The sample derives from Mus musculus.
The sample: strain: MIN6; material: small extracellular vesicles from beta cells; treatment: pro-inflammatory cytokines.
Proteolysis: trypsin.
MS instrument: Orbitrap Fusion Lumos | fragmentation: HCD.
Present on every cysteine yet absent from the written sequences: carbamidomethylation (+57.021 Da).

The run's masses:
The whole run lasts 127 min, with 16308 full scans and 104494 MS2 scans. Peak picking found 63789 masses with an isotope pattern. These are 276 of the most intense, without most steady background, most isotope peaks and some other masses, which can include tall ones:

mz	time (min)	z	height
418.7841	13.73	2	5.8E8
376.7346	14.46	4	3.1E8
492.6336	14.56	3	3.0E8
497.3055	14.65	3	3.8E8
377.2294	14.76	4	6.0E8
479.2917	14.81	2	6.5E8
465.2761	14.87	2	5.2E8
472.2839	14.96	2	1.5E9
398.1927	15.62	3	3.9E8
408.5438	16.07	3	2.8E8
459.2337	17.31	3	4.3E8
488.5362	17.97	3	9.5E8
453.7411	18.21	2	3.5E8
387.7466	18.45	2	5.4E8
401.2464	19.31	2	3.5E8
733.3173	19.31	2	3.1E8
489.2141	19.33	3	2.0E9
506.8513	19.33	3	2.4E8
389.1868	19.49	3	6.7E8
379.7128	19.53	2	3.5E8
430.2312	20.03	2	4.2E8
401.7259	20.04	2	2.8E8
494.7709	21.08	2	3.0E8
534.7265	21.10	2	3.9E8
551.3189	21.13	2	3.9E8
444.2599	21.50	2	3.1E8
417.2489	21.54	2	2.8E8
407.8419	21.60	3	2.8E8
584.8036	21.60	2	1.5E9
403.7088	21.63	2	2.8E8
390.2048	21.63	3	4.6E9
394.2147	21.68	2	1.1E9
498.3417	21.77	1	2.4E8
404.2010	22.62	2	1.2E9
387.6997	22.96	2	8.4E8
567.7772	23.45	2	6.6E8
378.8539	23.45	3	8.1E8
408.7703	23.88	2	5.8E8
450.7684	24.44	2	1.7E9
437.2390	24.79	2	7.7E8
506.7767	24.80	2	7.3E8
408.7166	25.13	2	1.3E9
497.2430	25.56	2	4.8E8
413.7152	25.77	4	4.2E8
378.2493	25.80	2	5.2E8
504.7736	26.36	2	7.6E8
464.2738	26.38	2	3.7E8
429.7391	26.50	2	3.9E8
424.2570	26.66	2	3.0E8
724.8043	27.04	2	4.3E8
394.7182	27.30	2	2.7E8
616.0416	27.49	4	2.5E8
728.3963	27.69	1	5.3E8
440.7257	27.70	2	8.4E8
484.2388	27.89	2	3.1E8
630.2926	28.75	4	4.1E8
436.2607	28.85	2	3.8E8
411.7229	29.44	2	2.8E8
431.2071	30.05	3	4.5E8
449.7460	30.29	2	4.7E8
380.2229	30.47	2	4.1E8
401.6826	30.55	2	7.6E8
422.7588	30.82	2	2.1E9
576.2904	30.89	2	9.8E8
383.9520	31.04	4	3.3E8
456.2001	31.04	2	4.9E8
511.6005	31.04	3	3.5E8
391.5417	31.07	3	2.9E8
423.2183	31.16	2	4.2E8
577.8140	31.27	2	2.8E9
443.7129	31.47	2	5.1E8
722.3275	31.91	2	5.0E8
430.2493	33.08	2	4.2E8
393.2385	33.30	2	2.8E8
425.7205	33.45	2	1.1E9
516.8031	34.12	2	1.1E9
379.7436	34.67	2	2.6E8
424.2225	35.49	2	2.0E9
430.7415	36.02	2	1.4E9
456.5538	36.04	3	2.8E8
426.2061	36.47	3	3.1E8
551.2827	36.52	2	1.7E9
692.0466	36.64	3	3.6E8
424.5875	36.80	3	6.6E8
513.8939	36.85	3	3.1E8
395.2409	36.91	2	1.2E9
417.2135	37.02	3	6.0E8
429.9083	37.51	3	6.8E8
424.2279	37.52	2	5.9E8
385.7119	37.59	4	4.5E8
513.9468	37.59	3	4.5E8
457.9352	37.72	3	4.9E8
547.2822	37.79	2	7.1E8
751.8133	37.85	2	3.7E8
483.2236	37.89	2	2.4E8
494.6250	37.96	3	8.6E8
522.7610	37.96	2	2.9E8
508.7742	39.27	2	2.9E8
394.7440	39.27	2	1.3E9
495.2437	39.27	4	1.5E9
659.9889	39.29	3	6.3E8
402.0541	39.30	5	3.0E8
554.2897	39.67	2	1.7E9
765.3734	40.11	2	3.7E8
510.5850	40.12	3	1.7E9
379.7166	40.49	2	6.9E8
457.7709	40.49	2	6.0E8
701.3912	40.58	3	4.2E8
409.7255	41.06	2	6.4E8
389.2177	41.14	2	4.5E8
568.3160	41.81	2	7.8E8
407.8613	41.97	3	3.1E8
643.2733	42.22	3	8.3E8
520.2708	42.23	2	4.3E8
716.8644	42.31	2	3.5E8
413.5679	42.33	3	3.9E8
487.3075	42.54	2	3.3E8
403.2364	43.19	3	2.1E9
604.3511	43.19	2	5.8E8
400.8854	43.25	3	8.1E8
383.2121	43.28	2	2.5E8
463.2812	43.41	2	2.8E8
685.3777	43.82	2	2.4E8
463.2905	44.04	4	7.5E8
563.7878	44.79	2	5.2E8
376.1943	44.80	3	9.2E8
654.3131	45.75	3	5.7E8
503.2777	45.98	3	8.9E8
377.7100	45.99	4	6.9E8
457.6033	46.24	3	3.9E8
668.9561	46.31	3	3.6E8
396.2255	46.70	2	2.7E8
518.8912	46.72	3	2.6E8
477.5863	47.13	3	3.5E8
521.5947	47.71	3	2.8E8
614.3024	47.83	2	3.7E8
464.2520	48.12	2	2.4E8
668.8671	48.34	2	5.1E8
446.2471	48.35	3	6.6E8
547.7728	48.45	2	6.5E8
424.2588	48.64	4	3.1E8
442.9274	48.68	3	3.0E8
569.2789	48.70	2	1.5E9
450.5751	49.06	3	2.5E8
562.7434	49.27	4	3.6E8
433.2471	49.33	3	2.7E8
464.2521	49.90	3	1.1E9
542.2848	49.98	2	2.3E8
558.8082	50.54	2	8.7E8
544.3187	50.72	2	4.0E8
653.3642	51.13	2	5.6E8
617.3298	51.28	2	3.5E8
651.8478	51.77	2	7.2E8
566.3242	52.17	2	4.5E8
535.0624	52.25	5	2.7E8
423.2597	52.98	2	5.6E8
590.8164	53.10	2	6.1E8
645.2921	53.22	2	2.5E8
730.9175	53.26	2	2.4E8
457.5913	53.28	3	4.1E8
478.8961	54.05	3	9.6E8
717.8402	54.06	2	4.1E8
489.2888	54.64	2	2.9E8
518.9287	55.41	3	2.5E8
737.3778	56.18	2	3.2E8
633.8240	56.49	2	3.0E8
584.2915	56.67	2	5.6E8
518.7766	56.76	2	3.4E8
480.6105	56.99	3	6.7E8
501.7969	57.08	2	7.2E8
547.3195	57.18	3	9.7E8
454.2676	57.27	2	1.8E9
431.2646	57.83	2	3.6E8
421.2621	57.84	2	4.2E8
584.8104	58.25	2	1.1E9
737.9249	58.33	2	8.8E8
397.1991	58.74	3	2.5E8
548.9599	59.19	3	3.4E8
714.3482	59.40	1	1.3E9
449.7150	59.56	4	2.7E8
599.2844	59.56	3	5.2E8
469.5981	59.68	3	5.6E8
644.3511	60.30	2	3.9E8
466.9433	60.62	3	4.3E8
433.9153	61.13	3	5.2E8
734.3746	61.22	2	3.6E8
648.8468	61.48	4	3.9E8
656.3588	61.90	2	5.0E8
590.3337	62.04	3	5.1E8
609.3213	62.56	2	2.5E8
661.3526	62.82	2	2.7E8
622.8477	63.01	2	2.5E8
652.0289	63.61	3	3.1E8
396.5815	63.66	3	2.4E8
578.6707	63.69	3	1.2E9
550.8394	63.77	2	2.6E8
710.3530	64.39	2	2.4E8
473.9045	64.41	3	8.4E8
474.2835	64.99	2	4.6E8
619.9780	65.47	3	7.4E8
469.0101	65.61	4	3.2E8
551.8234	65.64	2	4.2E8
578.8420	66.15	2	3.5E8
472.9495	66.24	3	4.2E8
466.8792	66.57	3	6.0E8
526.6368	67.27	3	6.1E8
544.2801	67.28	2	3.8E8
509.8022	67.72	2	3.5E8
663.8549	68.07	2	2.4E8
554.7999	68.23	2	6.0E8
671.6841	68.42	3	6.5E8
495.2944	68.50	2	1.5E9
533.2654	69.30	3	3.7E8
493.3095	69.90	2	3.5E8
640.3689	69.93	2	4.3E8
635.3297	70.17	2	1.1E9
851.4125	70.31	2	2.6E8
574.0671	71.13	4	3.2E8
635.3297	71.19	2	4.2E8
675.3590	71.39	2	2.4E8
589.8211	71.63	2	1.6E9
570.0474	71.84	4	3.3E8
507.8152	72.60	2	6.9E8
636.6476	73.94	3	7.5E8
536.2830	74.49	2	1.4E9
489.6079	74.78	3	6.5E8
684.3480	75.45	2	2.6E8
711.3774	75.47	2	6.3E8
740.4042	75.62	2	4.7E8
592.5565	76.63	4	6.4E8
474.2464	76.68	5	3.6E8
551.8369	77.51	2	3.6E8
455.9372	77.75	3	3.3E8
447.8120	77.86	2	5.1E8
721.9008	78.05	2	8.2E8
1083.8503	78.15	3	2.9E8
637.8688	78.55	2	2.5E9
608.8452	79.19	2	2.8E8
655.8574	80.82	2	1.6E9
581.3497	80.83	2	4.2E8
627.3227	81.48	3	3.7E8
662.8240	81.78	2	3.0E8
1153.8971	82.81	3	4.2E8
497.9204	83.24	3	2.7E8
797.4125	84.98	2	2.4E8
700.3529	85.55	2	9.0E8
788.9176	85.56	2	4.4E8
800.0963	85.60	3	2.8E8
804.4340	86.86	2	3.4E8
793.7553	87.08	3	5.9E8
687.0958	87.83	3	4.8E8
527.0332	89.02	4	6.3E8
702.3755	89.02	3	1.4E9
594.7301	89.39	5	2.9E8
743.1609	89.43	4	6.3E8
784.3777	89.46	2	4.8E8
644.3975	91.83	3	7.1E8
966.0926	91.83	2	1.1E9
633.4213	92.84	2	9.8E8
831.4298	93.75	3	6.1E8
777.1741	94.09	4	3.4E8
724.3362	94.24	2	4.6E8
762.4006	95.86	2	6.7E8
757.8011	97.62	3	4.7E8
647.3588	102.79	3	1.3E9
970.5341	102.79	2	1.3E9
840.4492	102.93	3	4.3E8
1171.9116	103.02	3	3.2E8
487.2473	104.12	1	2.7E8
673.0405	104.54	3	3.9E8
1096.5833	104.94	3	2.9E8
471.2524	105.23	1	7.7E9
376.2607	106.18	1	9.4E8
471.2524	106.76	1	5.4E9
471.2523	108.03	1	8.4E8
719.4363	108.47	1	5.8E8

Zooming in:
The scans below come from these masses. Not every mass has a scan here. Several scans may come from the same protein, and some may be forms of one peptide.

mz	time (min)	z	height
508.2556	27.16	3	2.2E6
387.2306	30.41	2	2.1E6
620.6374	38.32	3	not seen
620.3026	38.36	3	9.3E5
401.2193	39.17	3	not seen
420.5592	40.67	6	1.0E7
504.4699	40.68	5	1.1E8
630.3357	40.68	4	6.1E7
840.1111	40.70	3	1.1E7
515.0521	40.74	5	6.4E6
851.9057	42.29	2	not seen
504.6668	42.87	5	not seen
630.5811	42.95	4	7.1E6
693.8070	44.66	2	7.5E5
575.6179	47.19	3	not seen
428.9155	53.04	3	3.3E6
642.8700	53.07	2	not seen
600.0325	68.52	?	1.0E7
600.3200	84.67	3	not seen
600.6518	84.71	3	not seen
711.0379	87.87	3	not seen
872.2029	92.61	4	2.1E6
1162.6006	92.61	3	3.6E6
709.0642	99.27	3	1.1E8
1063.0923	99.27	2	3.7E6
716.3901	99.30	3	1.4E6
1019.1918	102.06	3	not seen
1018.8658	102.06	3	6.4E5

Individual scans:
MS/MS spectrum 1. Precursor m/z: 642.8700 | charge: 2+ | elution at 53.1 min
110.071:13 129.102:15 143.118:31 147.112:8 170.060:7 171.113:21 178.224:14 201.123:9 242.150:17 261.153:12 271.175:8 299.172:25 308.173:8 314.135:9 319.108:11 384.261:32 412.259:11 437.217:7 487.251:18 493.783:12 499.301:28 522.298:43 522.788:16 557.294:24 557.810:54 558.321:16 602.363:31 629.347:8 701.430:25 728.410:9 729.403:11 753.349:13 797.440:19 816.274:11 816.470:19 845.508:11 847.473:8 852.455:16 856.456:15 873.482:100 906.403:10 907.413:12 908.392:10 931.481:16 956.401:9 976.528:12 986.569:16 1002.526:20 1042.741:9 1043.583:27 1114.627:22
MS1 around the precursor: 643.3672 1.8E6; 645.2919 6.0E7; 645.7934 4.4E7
What each peak is: 873.482 y8, 557.810 y11++, 522.298 y10++, 384.261 a5, 602.363 y5, 143.118 a2, 1043.583 y10, 299.172 b4, 701.430 y6, 1114.627 y11, 171.113 b2, 816.470 y7, 242.150 b3, 986.569 y9, 856.456 y8-NH3, 129.102 y1-H2O, 493.783 y9++, 412.259 b5, 271.175 a4, 147.112 y1
Potential peptides:
  GIAGLGDVAEVRK: 0.50
  GLAGLGDVAEVRK: 0.50

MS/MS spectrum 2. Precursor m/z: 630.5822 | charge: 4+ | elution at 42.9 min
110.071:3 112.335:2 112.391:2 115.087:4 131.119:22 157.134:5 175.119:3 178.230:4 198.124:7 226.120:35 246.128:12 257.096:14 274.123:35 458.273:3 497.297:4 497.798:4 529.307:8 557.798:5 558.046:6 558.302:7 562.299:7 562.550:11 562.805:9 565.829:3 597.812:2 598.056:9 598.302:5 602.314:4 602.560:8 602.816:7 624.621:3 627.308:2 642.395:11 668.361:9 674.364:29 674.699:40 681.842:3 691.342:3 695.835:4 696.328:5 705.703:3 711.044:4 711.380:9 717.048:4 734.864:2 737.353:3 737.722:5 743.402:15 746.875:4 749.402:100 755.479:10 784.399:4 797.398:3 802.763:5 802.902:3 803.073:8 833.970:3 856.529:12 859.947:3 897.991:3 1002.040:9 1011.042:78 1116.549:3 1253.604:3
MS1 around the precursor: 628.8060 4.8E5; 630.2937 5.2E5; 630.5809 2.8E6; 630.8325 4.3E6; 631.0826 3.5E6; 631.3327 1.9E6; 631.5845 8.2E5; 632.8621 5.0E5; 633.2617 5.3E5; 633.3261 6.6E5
What each peak is: 749.402 y19+++, 1011.042 y17++, 674.699 y17+++ M+1, 226.120 int(PQ), 274.123 b2, 674.364 y17+++, 246.128 a2, 856.529 y8, 642.395 y6, 562.550 y19++++ M+1, 755.479 y7, 1002.040 y17-H2O++, 562.805 y19++++ M+2, 602.560 y20++++ M+1, 529.307 y5, 198.124 int(PQ-CO), 562.299 y19++++, 602.816 y20++++ M+2, 497.798 y9++ M+1, 717.048 y18+++, 602.314 y20++++, 497.297 y9++, 897.991 y15++, 565.829 y10++, 175.119 y1, 458.273 y4, 110.071 imm H
Potential peptides:
  ICPQPEEHRIQ[+0.9840]HHTLLASPVR: 0.60
  ICPQPEEHR[+0.9840]IQHHTLLASPVR: 0.35

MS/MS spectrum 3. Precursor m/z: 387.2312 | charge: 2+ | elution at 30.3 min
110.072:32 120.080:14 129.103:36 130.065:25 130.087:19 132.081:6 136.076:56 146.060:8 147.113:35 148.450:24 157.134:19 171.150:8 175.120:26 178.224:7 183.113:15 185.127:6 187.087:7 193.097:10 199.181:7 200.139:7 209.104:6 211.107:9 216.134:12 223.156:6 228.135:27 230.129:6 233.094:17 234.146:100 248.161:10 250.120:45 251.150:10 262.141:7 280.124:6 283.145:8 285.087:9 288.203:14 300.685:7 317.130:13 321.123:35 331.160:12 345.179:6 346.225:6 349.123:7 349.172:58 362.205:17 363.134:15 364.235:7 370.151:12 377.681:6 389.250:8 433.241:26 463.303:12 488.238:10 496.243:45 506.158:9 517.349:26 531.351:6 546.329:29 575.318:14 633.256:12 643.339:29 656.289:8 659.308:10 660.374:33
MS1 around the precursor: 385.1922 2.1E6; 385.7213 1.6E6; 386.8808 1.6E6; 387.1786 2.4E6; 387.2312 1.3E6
What each peak is: 129.103 y1-H2O, 147.113 y1, 660.374 y6, 546.329 y5, 643.339 y6-NH3, 228.135 b2, 433.241 y4, 130.087 y1-NH3, 362.205 y3, 248.161 y2, 211.107 b2-NH3, 200.139 a2, 345.179 y3-NH3
Potential peptides:
  LNLANTK: 0.99

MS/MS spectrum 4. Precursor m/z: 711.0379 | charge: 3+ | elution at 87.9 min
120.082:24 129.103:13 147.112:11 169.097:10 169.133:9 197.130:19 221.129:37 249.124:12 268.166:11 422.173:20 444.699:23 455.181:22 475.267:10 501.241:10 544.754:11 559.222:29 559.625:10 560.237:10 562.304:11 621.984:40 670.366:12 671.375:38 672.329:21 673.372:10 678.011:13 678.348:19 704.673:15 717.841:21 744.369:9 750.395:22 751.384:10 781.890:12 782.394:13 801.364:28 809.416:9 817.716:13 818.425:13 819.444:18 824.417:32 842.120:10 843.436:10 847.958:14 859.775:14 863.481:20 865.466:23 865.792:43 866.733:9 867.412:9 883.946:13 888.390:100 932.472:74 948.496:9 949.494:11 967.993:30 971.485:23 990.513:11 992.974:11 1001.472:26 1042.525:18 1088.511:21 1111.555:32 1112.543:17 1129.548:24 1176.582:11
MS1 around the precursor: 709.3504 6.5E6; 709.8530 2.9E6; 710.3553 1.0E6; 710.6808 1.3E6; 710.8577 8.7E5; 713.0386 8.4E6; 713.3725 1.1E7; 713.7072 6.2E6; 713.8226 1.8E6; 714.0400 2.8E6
What each peak is: 932.472 y16++, 621.984 y16+++, 967.993 y17++, 750.395 y6, 863.481 y7, 197.130 b2, 678.348 y18+++ M+1, 129.103 y1-H2O, 678.011 y18+++, 883.946 y15++, 268.166 b3, 147.112 y1, 169.133 a2, 809.416 b8
Potential peptides:
  VPAPSIEDICSVLSTVCRK: 0.90

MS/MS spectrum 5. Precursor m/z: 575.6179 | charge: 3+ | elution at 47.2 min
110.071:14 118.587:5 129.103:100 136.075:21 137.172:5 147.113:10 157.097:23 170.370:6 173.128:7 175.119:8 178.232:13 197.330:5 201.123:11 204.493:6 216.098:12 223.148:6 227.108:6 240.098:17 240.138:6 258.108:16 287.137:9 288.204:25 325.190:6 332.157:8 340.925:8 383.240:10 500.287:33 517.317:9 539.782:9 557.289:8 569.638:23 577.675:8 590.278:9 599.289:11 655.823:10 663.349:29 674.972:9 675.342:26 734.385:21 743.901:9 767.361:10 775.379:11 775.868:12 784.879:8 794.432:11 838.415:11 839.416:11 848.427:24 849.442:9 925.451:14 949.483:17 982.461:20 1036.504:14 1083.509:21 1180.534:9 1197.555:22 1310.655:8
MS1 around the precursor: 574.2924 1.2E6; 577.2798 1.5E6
What each peak is: 129.103 a2, 675.342 y5, 157.097 b2, 1197.555 y10, 1083.509 y9, 136.075 imm Y, 982.461 y8, 240.098 int(EQ-H2O), 258.108 int(EQ), 925.451 y7, 110.071 imm H, 775.868 y13-NH3++, 216.098 int(NT), 839.416 y6 M+1, 775.379 y13-H2O++, 599.289 y10++, 838.415 y6, 147.113 y1, 383.240 y3, 655.823 y11++, 590.278 y10-H2O++, 1180.534 y10-NH3, 1310.655 y11
Potential peptides:
  GVEQLNTGSYYEHVK selected as M+1: 0.99

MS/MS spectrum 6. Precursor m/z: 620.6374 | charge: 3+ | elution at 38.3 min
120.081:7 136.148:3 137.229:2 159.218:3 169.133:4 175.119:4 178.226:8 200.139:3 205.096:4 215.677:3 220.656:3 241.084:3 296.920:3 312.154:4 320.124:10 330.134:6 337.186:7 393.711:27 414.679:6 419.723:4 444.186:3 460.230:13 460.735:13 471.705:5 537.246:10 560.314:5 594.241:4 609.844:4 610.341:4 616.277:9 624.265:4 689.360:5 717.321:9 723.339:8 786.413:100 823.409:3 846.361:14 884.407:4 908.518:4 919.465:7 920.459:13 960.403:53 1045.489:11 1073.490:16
What each peak is: 786.413 y7, 960.403 b8, 393.711 y7++, 1073.490 b9, 846.361 b7, 1045.489 a9, 537.246 b9++, 616.277 b5, 717.321 b6, 414.679 b7-H2O++, 560.314 y5, 471.705 b8-H2O++, 689.360 y6, 175.119 y1
Potential peptides:
  RSEQDTENIPENSLAR selected as M+1: 0.99

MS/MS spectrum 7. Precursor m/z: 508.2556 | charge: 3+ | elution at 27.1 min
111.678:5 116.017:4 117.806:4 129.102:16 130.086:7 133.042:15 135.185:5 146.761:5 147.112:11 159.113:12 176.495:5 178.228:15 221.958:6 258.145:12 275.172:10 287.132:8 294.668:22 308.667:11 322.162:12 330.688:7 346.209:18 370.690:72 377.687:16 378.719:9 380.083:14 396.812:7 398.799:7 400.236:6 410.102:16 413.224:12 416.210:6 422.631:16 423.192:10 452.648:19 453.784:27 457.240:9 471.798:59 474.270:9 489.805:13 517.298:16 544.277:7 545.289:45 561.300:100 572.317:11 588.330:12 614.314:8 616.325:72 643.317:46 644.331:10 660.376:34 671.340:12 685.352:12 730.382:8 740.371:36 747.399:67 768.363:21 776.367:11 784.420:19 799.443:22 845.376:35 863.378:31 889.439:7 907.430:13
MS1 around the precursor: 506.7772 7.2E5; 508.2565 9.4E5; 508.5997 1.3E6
What each peak is: 561.300 y5, 616.325 b6, 747.399 y7, 545.289 b5, 845.376 b8-H2O, 660.376 y6, 863.378 b8, 346.209 y3, 129.102 y1-H2O, 133.042 imm C(cam), 907.430 y8, 588.330 a6, 258.145 y2-NH3, 308.667 b6++, 147.112 y1, 776.367 b7, 423.192 b8-H2O++, 275.172 y2, 457.240 y4-NH3, 474.270 y4, 730.382 y7-NH3, 330.688 y6++, 130.086 y1-NH3, 544.277 y5-NH3
Potential peptides:
  MRTGVACSVSQAQK: 0.99

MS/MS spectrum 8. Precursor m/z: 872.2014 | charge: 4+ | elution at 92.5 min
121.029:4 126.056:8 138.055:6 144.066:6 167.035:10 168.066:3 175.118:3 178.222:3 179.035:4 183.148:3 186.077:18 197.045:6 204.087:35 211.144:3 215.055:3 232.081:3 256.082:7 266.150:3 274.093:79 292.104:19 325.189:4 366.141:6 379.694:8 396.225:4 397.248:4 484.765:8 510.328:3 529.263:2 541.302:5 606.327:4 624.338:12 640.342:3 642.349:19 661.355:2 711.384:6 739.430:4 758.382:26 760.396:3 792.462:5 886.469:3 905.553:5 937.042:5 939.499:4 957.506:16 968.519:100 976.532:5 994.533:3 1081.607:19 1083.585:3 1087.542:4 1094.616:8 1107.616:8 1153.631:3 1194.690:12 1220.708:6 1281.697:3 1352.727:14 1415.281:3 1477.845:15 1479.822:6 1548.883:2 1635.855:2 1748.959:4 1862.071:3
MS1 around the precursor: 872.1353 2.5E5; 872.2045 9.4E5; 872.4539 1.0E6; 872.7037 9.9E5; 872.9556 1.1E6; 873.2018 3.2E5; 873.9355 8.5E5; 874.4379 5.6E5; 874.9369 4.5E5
What each peak is: 968.519 y9, 274.093 NeuAc-H2O oxonium, 204.087 HexNAc oxonium, 758.382 y7, 642.349 b7, 292.104 NeuAc oxonium, 1081.607 y10, 186.077 HexNAc-H2O oxonium, 957.506 b10, 1477.845 y14, 1352.727 b14, 624.338 b7-H2O, 1194.690 y11, 379.694 y7++, 1094.616 y21++, 484.765 y9++, 138.055 HexNAc fragment oxonium, 366.141 HexHexNAc oxonium, 144.066 HexNAc fragment oxonium, 541.302 y10++, 937.042 y18++, 1748.959 b18, 939.499 b10-H2O, 739.430 y14++, 397.248 int(PSVI), 325.189 int(PVQ), 396.225 int(APVQ), 168.066 HexNAc-2H2O oxonium, 1862.071 b19, 886.469 b9, 1281.697 b13, 510.328 int(PSVIL), 183.148 int(LP-CO), 211.144 int(LP), 1153.631 b12, 175.118 y1, 1415.281 Y0++, 529.263 b6, 1548.883 y15
Potential peptides:
  GTTPTALPFAPVQAPSVILPLPGQSVDR, carrying O-linked sugar of composition HexNAc1Hex1NeuAc1 (+656.228 Da) at an undetermined site: 0.90

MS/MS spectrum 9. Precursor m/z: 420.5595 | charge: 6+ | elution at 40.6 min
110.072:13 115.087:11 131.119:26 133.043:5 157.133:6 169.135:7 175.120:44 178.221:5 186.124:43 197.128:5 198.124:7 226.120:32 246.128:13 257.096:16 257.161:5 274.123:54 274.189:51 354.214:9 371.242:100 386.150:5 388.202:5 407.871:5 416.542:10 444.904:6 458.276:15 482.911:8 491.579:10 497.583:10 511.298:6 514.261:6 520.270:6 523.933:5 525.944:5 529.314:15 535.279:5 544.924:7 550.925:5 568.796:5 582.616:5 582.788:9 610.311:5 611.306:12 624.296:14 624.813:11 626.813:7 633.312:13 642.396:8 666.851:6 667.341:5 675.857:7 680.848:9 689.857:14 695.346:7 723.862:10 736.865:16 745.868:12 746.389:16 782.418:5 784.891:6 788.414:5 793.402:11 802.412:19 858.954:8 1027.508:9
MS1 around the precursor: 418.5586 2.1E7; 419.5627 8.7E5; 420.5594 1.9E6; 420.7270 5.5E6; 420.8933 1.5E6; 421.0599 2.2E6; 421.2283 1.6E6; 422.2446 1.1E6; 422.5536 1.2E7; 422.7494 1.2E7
What each peak is: 371.242 y3, 274.123 b2, 274.189 y2, 175.120 y1, 186.124 y3++, 226.120 int(PQ), 802.412 y20+++, 529.314 y5, 458.276 y4, 110.072 imm H, 246.128 a2, 354.214 y3-NH3, 642.396 y6, 169.135 int(PV-CO), 198.124 int(PQ-CO), 511.298 y5-H2O, 133.043 imm C(cam), 386.150 int(CPQ), 257.161 y2-NH3, 197.128 int(PV)
Potential peptides:
  ICPQPEEHRIQHHTLLASPVR: 0.90

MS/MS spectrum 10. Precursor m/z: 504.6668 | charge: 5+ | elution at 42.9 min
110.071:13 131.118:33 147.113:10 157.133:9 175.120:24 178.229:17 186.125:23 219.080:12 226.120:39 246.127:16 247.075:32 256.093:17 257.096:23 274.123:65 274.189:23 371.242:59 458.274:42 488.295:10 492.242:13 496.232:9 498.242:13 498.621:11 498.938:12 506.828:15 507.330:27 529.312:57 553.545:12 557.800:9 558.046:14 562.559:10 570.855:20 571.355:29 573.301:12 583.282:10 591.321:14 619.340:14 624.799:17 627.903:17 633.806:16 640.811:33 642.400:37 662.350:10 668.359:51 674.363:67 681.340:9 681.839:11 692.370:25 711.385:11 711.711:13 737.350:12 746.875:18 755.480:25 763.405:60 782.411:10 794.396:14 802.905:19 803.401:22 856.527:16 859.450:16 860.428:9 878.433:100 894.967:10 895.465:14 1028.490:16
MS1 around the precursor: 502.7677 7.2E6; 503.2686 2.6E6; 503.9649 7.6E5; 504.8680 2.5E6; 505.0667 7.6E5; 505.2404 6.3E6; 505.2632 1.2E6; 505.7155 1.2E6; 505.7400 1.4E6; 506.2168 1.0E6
What each peak is: 674.363 y17+++, 274.123 b2, 371.242 y3, 529.312 y5, 458.274 y4, 642.400 y6, 755.480 y7, 175.120 y1, 274.189 y2, 186.125 y3++, 856.527 y8, 246.127 a2, 110.071 imm H, 488.295 y9-H2O++
Potential peptides:
  ICPQPEEHRIQ[+0.9840]HHTLLASPVR: 0.40
  ICPQ[+0.9840]PEEHRIQHHTLLASPVR: 0.35
  ICPQPEEHRIQHHTLLASPVR selected as M+1: 0.10
  ICPQPEEHR[+0.9840]IQHHTLLASPVR: 0.05

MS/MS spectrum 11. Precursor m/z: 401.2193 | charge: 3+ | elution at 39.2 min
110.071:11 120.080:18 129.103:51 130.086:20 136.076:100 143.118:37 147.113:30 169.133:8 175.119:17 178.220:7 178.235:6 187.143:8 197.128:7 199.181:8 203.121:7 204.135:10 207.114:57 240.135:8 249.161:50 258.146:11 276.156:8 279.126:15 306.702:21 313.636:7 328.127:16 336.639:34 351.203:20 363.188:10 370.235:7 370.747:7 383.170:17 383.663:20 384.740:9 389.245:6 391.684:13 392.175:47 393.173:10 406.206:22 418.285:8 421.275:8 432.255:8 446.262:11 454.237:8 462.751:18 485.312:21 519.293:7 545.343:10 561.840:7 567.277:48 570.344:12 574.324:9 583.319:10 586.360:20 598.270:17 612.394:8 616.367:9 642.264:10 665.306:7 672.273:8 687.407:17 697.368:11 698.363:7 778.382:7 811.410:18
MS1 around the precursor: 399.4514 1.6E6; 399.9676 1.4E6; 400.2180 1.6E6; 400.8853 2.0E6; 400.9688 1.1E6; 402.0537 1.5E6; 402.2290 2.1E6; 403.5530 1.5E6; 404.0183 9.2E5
What each peak is: 136.076 imm Y, 129.103 y1-H2O, 249.161 a2, 147.113 y1, 406.206 y7++, 130.086 y1-NH3, 462.751 y8++, 811.410 y7, 697.368 y6, 110.071 imm H, 446.262 y4, 258.146 y2-H2O, 583.319 y5, 454.237 b8-H2O++, 276.156 y2, 519.293 y9++, 389.245 y3
Potential peptides:
  YILNNHGIEK selected as M+1: 0.99

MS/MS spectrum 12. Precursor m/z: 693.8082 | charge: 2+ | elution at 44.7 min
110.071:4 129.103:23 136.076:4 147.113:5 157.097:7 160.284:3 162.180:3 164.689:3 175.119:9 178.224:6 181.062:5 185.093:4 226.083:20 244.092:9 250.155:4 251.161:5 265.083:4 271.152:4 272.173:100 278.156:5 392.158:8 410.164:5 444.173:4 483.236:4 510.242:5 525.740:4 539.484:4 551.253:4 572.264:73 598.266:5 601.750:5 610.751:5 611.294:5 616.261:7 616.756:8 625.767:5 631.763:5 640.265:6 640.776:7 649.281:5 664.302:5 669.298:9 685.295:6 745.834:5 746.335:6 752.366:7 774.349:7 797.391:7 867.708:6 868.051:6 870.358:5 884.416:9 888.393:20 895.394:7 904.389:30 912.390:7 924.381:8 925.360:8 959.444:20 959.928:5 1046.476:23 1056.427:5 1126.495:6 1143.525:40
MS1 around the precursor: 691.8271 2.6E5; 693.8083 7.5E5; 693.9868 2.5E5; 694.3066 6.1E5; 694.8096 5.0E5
What each peak is: 572.264 y10++, 1143.525 y10, 129.103 y1-H2O, 1046.476 y9, 888.393 y7, 226.083 b2-H2O, 959.444 y8, 244.092 b2, 774.349 y6, 685.295 prec-NH3++, 1126.495 y10-NH3, 410.164 b4-H2O, 278.156 y2, 147.113 y1, 611.294 y5, 510.242 y4, 136.076 imm Y
Potential peptides:
  ENPSANYTTMMK: 0.99

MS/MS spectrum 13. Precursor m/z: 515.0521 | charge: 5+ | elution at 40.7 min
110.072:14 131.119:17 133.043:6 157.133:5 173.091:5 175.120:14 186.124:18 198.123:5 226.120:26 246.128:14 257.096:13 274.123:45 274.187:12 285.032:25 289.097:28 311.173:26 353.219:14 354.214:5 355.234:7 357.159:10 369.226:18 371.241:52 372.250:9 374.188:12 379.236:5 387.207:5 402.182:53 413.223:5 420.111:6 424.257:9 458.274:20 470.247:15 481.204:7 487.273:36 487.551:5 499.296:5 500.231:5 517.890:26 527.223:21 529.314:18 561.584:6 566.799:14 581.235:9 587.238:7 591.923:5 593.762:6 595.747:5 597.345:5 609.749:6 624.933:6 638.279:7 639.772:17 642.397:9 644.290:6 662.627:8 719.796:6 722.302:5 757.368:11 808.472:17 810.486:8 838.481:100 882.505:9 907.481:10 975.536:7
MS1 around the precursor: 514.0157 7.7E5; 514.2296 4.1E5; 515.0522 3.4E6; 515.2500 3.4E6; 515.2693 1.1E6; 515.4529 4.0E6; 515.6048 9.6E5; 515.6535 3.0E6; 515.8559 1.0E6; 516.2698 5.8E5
What each peak is: 371.241 y3, 274.123 b2, 458.274 y4, 186.124 y3++, 529.314 y5, 246.128 a2, 175.120 y1, 110.072 imm H, 274.187 y2, 642.397 y6, 481.204 b11+++, 133.043 imm C(cam), 354.214 y3-NH3
Potential peptides:
  ICPQPEEHRIQHHTLLASPVR plus an iron(III) ion in place of three protons (+52.911 Da), site not determined: 0.40

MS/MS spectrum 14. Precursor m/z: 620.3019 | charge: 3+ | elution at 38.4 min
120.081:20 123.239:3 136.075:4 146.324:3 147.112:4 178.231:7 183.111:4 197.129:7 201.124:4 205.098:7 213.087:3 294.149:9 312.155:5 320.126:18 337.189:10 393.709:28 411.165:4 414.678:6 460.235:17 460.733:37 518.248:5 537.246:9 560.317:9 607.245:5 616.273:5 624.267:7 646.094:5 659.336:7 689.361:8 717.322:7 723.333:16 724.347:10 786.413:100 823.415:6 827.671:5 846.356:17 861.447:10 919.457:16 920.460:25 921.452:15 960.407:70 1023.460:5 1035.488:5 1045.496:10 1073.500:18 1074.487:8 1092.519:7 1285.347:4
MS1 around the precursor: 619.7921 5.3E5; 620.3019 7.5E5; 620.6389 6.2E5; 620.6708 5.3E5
What each peak is: 786.413 y7, 960.407 b8, 393.709 y7++, 1073.500 b9, 846.356 b7, 1045.496 a9, 560.317 y5, 537.246 b9++, 689.361 y6, 717.322 b6, 414.678 b7-H2O++, 616.273 b5, 201.124 int(SL)
Potential peptides:
  RSEQDTENIPENSLAR: 0.90
Probably mixed in: FGDPVVQSDM[+15.9949]K (2+, m/z 619.79): 147.112 y1, 205.098 b2, 294.149 y2, 320.126 b3, 624.267 y5, 723.333 y6, 919.457 y8

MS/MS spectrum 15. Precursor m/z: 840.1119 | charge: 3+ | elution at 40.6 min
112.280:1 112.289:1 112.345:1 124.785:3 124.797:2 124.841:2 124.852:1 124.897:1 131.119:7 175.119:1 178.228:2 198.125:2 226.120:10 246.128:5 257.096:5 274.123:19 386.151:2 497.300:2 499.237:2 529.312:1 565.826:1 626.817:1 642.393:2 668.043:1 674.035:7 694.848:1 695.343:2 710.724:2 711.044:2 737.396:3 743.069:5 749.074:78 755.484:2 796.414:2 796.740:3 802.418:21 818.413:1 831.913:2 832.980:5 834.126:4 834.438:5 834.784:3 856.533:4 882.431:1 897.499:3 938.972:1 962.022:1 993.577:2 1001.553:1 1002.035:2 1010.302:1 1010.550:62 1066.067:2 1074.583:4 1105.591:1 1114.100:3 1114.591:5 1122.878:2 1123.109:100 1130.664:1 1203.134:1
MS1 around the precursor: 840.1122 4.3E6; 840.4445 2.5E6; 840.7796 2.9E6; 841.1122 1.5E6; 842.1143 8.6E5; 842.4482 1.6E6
The same neutral mass as scan 9, at another charge and at about the same time. Shared peaks include scan 9's b2, y1, y5, y6 and y20+++.
What each peak is: 1123.109 y19++, 749.074 y19+++, 1010.550 y17++, 802.418 y20+++, 274.123 b2, 226.120 int(PQ), 832.980 y14++, 246.128 a2, 834.438 prec-NH3+++, 1114.591 y19-NH3++, 856.533 y8, 1074.583 y18++, 834.126 prec-H2O+++, 897.499 y15++, 1114.100 y19-H2O++, 1002.035 y17-NH3++, 831.913 b13++, 497.300 y9++, 993.577 y9, 499.237 b4, 1066.067 y18-NH3++, 755.484 y7, 642.393 y6, 198.125 int(PQ-CO), 386.151 int(CPQ), 175.119 y1, 529.312 y5, 1001.553 y17-H2O++, 565.826 y10++, 1203.134 y20++, 694.848 b11++, 882.431 b14++, 938.972 b15++, 962.022 y16++, 1130.664 y10
Potential peptides:
  ICPQPEEHRIQHHTLLASPVR: 0.99

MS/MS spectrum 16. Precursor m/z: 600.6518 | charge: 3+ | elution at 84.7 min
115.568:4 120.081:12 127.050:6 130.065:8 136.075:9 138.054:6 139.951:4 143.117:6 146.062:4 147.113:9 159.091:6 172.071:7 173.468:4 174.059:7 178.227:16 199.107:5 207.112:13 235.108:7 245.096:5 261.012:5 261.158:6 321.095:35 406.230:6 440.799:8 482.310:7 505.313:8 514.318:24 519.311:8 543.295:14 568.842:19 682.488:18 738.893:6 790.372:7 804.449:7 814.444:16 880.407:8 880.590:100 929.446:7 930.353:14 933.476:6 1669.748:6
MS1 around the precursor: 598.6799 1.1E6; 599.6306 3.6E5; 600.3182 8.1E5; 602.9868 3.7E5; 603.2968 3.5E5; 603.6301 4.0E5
What each peak is: 814.444 y15++, 543.295 y15+++, 120.081 imm F, 147.113 y1, 519.311 y5, 804.449 y8, 172.071 b2, 933.476 y9, 406.230 y4
Potential peptides:
  GNPLSHFLEGEVLSATK selected as M+1: 0.90

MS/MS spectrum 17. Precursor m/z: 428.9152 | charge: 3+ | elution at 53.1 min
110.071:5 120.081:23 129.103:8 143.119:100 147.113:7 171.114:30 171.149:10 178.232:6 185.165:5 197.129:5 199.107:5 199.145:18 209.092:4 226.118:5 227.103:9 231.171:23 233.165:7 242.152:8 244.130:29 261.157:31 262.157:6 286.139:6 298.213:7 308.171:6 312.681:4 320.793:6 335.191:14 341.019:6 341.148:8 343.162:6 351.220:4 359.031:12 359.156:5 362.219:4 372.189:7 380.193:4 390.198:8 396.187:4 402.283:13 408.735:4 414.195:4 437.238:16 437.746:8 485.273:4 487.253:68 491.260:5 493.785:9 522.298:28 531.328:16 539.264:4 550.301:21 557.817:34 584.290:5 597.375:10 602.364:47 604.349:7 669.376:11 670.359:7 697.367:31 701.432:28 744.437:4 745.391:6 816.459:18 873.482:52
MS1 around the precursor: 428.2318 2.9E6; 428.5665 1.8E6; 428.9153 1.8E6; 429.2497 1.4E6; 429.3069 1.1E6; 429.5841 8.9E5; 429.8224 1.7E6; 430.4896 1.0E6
What each peak is: 143.119 a2, 873.482 y8, 602.364 y5, 557.817 y11++, 171.114 b2, 701.432 y6, 522.298 y10++, 816.459 y7, 531.328 y4, 402.283 y3, 493.785 y9++, 129.103 y1-H2O, 242.152 b3, 147.113 y1, 343.162 int(GLGD), 286.139 int(LGD), 351.220 y6++, 485.273 y9-NH3++, 408.735 y7++
Potential peptides:
  GIAGLGDVAEVRK: 0.50
  GLAGLGDVAEVRK: 0.50
Probably mixed in: GIHELFVPENK (3+, m/z 428.23): 261.157 y2, 308.171 b3, 390.198 y3, 487.253 y4, 550.301 b5, 697.367 b6

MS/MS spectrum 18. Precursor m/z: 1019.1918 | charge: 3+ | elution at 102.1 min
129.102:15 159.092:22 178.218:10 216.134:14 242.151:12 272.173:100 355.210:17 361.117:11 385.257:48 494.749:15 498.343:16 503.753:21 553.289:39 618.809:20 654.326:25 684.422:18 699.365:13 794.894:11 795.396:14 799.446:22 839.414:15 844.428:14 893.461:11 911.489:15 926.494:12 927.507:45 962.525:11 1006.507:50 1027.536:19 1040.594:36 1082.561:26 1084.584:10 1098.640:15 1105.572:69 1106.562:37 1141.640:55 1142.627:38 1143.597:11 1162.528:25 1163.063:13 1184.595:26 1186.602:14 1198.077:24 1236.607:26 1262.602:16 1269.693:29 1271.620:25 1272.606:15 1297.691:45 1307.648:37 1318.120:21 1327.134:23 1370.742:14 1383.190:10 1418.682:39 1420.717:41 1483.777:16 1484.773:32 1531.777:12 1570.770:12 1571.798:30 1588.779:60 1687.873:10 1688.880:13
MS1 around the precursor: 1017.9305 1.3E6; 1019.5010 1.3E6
What each peak is: 272.173 y2, 1141.640 y9, 385.257 y3, 927.507 y7, 1297.691 b11, 1420.717 y23++, 1040.594 y8, 1484.773 y24++, 1269.693 y10, 1184.595 b10, 1327.134 b22-H2O++, 799.446 y6, 159.092 imm W, 684.422 y5, 498.343 y4, 1483.777 b12, 911.489 b8, 1370.742 y11, 216.134 b2, 242.151 int(QL), 893.461 b8-H2O
Potential peptides:
  SKPLEDQLCLLWSDTQTLQDWLLPR: 0.99
Probably mixed in: TDLRFQSSAVMALQEACEAYLVGLFEDTNLCAIHAK (4+, m/z 1018.75): 355.210 y3, 699.365 y6, 926.494 y8, 1027.536 y9, 1105.572 b10, 1236.607 b11, 1307.648 b12, 1418.682 y12, 1588.779 y14

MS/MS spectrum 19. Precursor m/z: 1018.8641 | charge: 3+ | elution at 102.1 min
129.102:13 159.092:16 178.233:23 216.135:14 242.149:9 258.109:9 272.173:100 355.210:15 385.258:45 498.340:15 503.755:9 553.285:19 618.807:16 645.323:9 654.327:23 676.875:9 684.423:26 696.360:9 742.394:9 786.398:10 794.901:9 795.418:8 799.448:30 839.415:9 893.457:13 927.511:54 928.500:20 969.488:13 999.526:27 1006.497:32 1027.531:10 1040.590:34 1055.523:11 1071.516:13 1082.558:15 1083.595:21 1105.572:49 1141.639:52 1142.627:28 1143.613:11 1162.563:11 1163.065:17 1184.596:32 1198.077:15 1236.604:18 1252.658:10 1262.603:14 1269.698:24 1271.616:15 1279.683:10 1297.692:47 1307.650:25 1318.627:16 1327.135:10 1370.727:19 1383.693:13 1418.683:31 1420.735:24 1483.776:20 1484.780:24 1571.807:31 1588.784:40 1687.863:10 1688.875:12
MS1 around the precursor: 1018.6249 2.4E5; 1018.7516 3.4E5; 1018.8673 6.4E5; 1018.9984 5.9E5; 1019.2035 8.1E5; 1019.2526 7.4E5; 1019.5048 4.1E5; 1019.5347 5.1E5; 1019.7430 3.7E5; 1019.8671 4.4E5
What each peak is: 272.173 y2, 927.511 y7, 1141.639 y9, 1297.692 b11, 385.258 y3, 1040.590 y8, 1184.596 b10, 1571.807 y13, 799.448 y6, 684.423 y5, 1269.698 y10, 1484.780 y12, 1483.776 b12, 1370.727 y11, 159.092 imm W, 498.340 y4, 216.135 b2, 1071.516 b9, 1383.693 b23-NH3++, 893.457 b15++, 1055.523 b18-H2O++, 1279.683 b11-H2O, 786.398 y13++, 1252.658 y10-NH3, 1327.135 b22-NH3++, 242.149 int(QL), 696.360 int(PLEDQL), 742.394 b12++, 676.875 y11-H2O++
Potential peptides:
  SKPLEDQLCLLWSNTQTLQDWLLPR: 0.99
Probably mixed in: TDLRFQSSAVMALQEACEAYLVGLFEDTNLCAIHAK (4+, m/z 1018.75): 355.210 y3, 1006.497 b9, 1027.531 y9, 1105.572 b10, 1236.604 b11, 1271.616 y11, 1307.650 b12, 1418.683 y12, 1420.735 b13, 1588.784 y14

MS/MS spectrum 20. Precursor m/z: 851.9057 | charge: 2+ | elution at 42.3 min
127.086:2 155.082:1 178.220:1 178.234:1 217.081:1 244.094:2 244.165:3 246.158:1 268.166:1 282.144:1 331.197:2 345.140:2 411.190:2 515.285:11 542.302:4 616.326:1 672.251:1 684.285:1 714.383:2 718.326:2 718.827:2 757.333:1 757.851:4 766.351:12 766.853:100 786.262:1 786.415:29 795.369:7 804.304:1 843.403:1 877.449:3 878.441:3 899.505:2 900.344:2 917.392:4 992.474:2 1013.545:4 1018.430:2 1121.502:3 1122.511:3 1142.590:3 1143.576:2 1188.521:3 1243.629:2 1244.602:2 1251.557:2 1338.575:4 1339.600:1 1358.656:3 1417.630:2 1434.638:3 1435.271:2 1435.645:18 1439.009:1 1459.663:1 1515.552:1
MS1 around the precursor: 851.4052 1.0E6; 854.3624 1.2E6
Against scan 14, the neutral mass is about 156.09 Da lighter. The peaks in common include scan 14's y7. Moved by the same mass: that scan's b8 to 804.304 (b7 here), b9 to 917.392 (b8 here).
What each peak is: 786.415 y7, 542.302 y5-H2O, 1013.545 y9, 917.392 b8, 1358.656 y12, 1142.590 y10, 899.505 y8, 1243.629 y11, 345.140 b3, 246.158 y2, 804.304 b7, 672.251 b6-H2O, 217.081 b2, 843.403 prec-NH3++
Potential peptides:
  SEQDTENIPENSLAR: 0.90
Probably mixed in: LGPPSEEDYAQPSSPK (2+, m/z 851.40): 244.165 y2, 268.166 b3, 331.197 y3, 515.285 y5, 714.383 y7, 877.449 y8, 992.474 y9, 1434.638 y13

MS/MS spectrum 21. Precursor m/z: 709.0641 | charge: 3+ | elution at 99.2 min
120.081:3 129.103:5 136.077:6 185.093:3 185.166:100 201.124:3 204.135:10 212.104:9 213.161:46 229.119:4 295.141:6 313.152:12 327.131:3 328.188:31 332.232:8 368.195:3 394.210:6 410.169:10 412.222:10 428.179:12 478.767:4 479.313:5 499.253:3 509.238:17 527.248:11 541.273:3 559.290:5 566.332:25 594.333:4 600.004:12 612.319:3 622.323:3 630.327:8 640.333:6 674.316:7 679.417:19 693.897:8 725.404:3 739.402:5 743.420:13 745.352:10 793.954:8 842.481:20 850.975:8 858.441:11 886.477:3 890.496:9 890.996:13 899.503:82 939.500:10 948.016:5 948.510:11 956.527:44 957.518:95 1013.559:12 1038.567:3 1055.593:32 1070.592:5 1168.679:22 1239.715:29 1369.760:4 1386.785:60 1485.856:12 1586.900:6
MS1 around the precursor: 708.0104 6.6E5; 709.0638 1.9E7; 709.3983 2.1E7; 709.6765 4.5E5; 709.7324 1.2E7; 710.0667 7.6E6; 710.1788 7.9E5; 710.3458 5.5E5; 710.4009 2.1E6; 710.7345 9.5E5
What each peak is: 185.166 a2, 899.503 y16++, 1386.785 y12, 213.161 b2, 956.527 y8, 1055.593 y9, 328.188 b3, 1239.715 y11, 566.332 y5, 1168.679 y10, 842.481 y7, 679.417 y6, 890.996 y16-NH3++, 428.179 int(DPNT), 600.004 y16+++, 313.152 int(PNT), 1485.856 y13, 1013.559 y18++, 948.510 y17-NH3++, 412.222 int(PNTV), 939.500 b9-H2O, 204.135 y2, 212.104 int(PN), 890.496 y16-H2O++, 793.954 y14++, 693.897 y12++, 850.975 y15++, 332.232 y3, 630.327 int(PNTVFA), 136.077 imm Y, 295.141 int(PNT-H2O), 640.333 b6, 1586.900 y14, 1070.592 b10, 739.402 b7, 948.016 y17-H2O++, 129.103 y1-H2O, 559.290 int(PNTVF), 478.767 y8++, 229.119 int(LD), 1369.760 y12-NH3, 1038.567 y9-NH3, 120.081 imm F, 886.477 b8, 622.323 b6-H2O, 327.131 int(DPN), 201.124 int(TV)
Potential peptides:
  VLDPNTVFALVNYISFKGK: 0.99

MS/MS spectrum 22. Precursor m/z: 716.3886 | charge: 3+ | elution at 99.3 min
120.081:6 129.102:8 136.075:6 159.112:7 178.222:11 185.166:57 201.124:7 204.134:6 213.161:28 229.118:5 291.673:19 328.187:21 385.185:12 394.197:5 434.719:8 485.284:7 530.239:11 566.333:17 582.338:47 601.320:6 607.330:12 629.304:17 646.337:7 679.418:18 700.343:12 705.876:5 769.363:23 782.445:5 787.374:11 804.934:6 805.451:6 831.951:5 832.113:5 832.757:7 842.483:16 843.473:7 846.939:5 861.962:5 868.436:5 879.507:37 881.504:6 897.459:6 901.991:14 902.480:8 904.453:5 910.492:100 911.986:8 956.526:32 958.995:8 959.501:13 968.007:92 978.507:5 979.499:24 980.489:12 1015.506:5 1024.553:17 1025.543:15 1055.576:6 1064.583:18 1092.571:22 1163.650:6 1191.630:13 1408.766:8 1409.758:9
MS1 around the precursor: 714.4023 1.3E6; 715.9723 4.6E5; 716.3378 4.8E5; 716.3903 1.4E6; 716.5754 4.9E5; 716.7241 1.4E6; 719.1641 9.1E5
What each peak is: nothing assigned
Potential peptides: not identified

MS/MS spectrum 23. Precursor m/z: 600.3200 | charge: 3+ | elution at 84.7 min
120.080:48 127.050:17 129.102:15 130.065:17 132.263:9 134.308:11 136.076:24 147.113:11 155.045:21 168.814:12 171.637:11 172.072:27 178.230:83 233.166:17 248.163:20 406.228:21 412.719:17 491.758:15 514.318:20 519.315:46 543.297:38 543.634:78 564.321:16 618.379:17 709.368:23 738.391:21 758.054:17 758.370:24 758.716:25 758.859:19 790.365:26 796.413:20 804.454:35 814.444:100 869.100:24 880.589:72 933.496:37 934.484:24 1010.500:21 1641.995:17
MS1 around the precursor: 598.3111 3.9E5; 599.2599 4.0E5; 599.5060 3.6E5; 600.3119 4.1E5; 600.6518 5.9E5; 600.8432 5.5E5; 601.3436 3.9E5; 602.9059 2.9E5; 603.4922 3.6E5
What each peak is: 814.444 y15++, 120.080 imm F, 519.315 y5, 543.297 y15+++, 933.496 y9, 804.454 y8, 172.072 b2, 709.368 y13++, 155.045 b2-NH3, 406.228 y4, 248.163 y2, 618.379 y6, 129.102 y1-H2O, 147.113 y1
Potential peptides:
  GNPLSHFLEGEVLSATK: 0.99

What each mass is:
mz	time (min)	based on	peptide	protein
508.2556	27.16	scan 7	MRTGVACSVSQAQK	Rpl9
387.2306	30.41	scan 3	LNLANTK	Ints3
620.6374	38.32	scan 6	RSEQDTENIPENSLAR selected as M+1	Sct
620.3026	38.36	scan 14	RSEQDTENIPENSLAR	Sct
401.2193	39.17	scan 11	YILNNHGIEK selected as M+1	Cgas
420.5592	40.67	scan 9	ICPQPEEHRIQHHTLLASPVR	-
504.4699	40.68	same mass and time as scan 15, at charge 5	ICPQPEEHRIQHHTLLASPVR	-
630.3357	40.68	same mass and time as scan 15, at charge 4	ICPQPEEHRIQHHTLLASPVR	-
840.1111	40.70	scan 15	ICPQPEEHRIQHHTLLASPVR	-
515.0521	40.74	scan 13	ICPQPEEHRIQHHTLLASPVR, carrying an iron(III) ion in place of three protons (+52.911 Da) at an undetermined site (only a guess)	-
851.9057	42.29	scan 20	SEQDTENIPENSLAR	Sct
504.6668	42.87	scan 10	ICPQPEEHRIQ[+0.9840]HHTLLASPVR (modification uncertain)	-
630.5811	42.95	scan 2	ICPQPEEHRIQ[+0.9840]HHTLLASPVR (site uncertain)	-
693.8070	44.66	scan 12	ENPSANYTTMMK	Sult1d1
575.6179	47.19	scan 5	GVEQLNTGSYYEHVK selected as M+1	Cgas
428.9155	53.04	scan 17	GIAGLGDVAEVRK (I or L uncertain)	-
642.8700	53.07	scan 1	GIAGLGDVAEVRK (I or L uncertain)	-
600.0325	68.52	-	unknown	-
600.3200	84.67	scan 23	GNPLSHFLEGEVLSATK	Cgas
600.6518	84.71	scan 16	GNPLSHFLEGEVLSATK selected as M+1	Cgas
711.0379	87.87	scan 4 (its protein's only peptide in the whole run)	VPAPSIEDICSVLSTVCRK	Rfc3 (rests on one peptide)
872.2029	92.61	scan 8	GTTPTALPFAPVQAPSVILPLPGQSVDR, carrying O-linked sugar of composition HexNAc1Hex1NeuAc1 (+656.228 Da) at an undetermined site	-
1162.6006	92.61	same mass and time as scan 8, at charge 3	GTTPTALPFAPVQAPSVILPLPGQSVDR + O-linked sugar of composition HexNAc1Hex1NeuAc1 (+656.228 Da) (site open)	-
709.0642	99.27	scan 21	VLDPNTVFALVNYISFKGK	-
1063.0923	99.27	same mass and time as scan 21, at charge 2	VLDPNTVFALVNYISFKGK	-
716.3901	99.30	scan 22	unknown	-
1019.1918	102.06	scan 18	SKPLEDQLCLLWSDTQTLQDWLLPR	Sct (or a close relative)
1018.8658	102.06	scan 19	SKPLEDQLCLLWSNTQTLQDWLLPR	Sct

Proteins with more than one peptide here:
- Scans 5, 11, 16 and 23: 3 peptides of Cyclic GMP-AMP synthase (Cgas, Q8C6L5). These scans cover residues 191-205, 245-261 and 373-382 of its 507 residues.
- Scans 6, 14, 18, 19 and 20: 4 peptides of Secretin (Sct, Q08535). These scans cover residues 61-101 of its 133 residues. 1 of the peptides could also come from a close relative.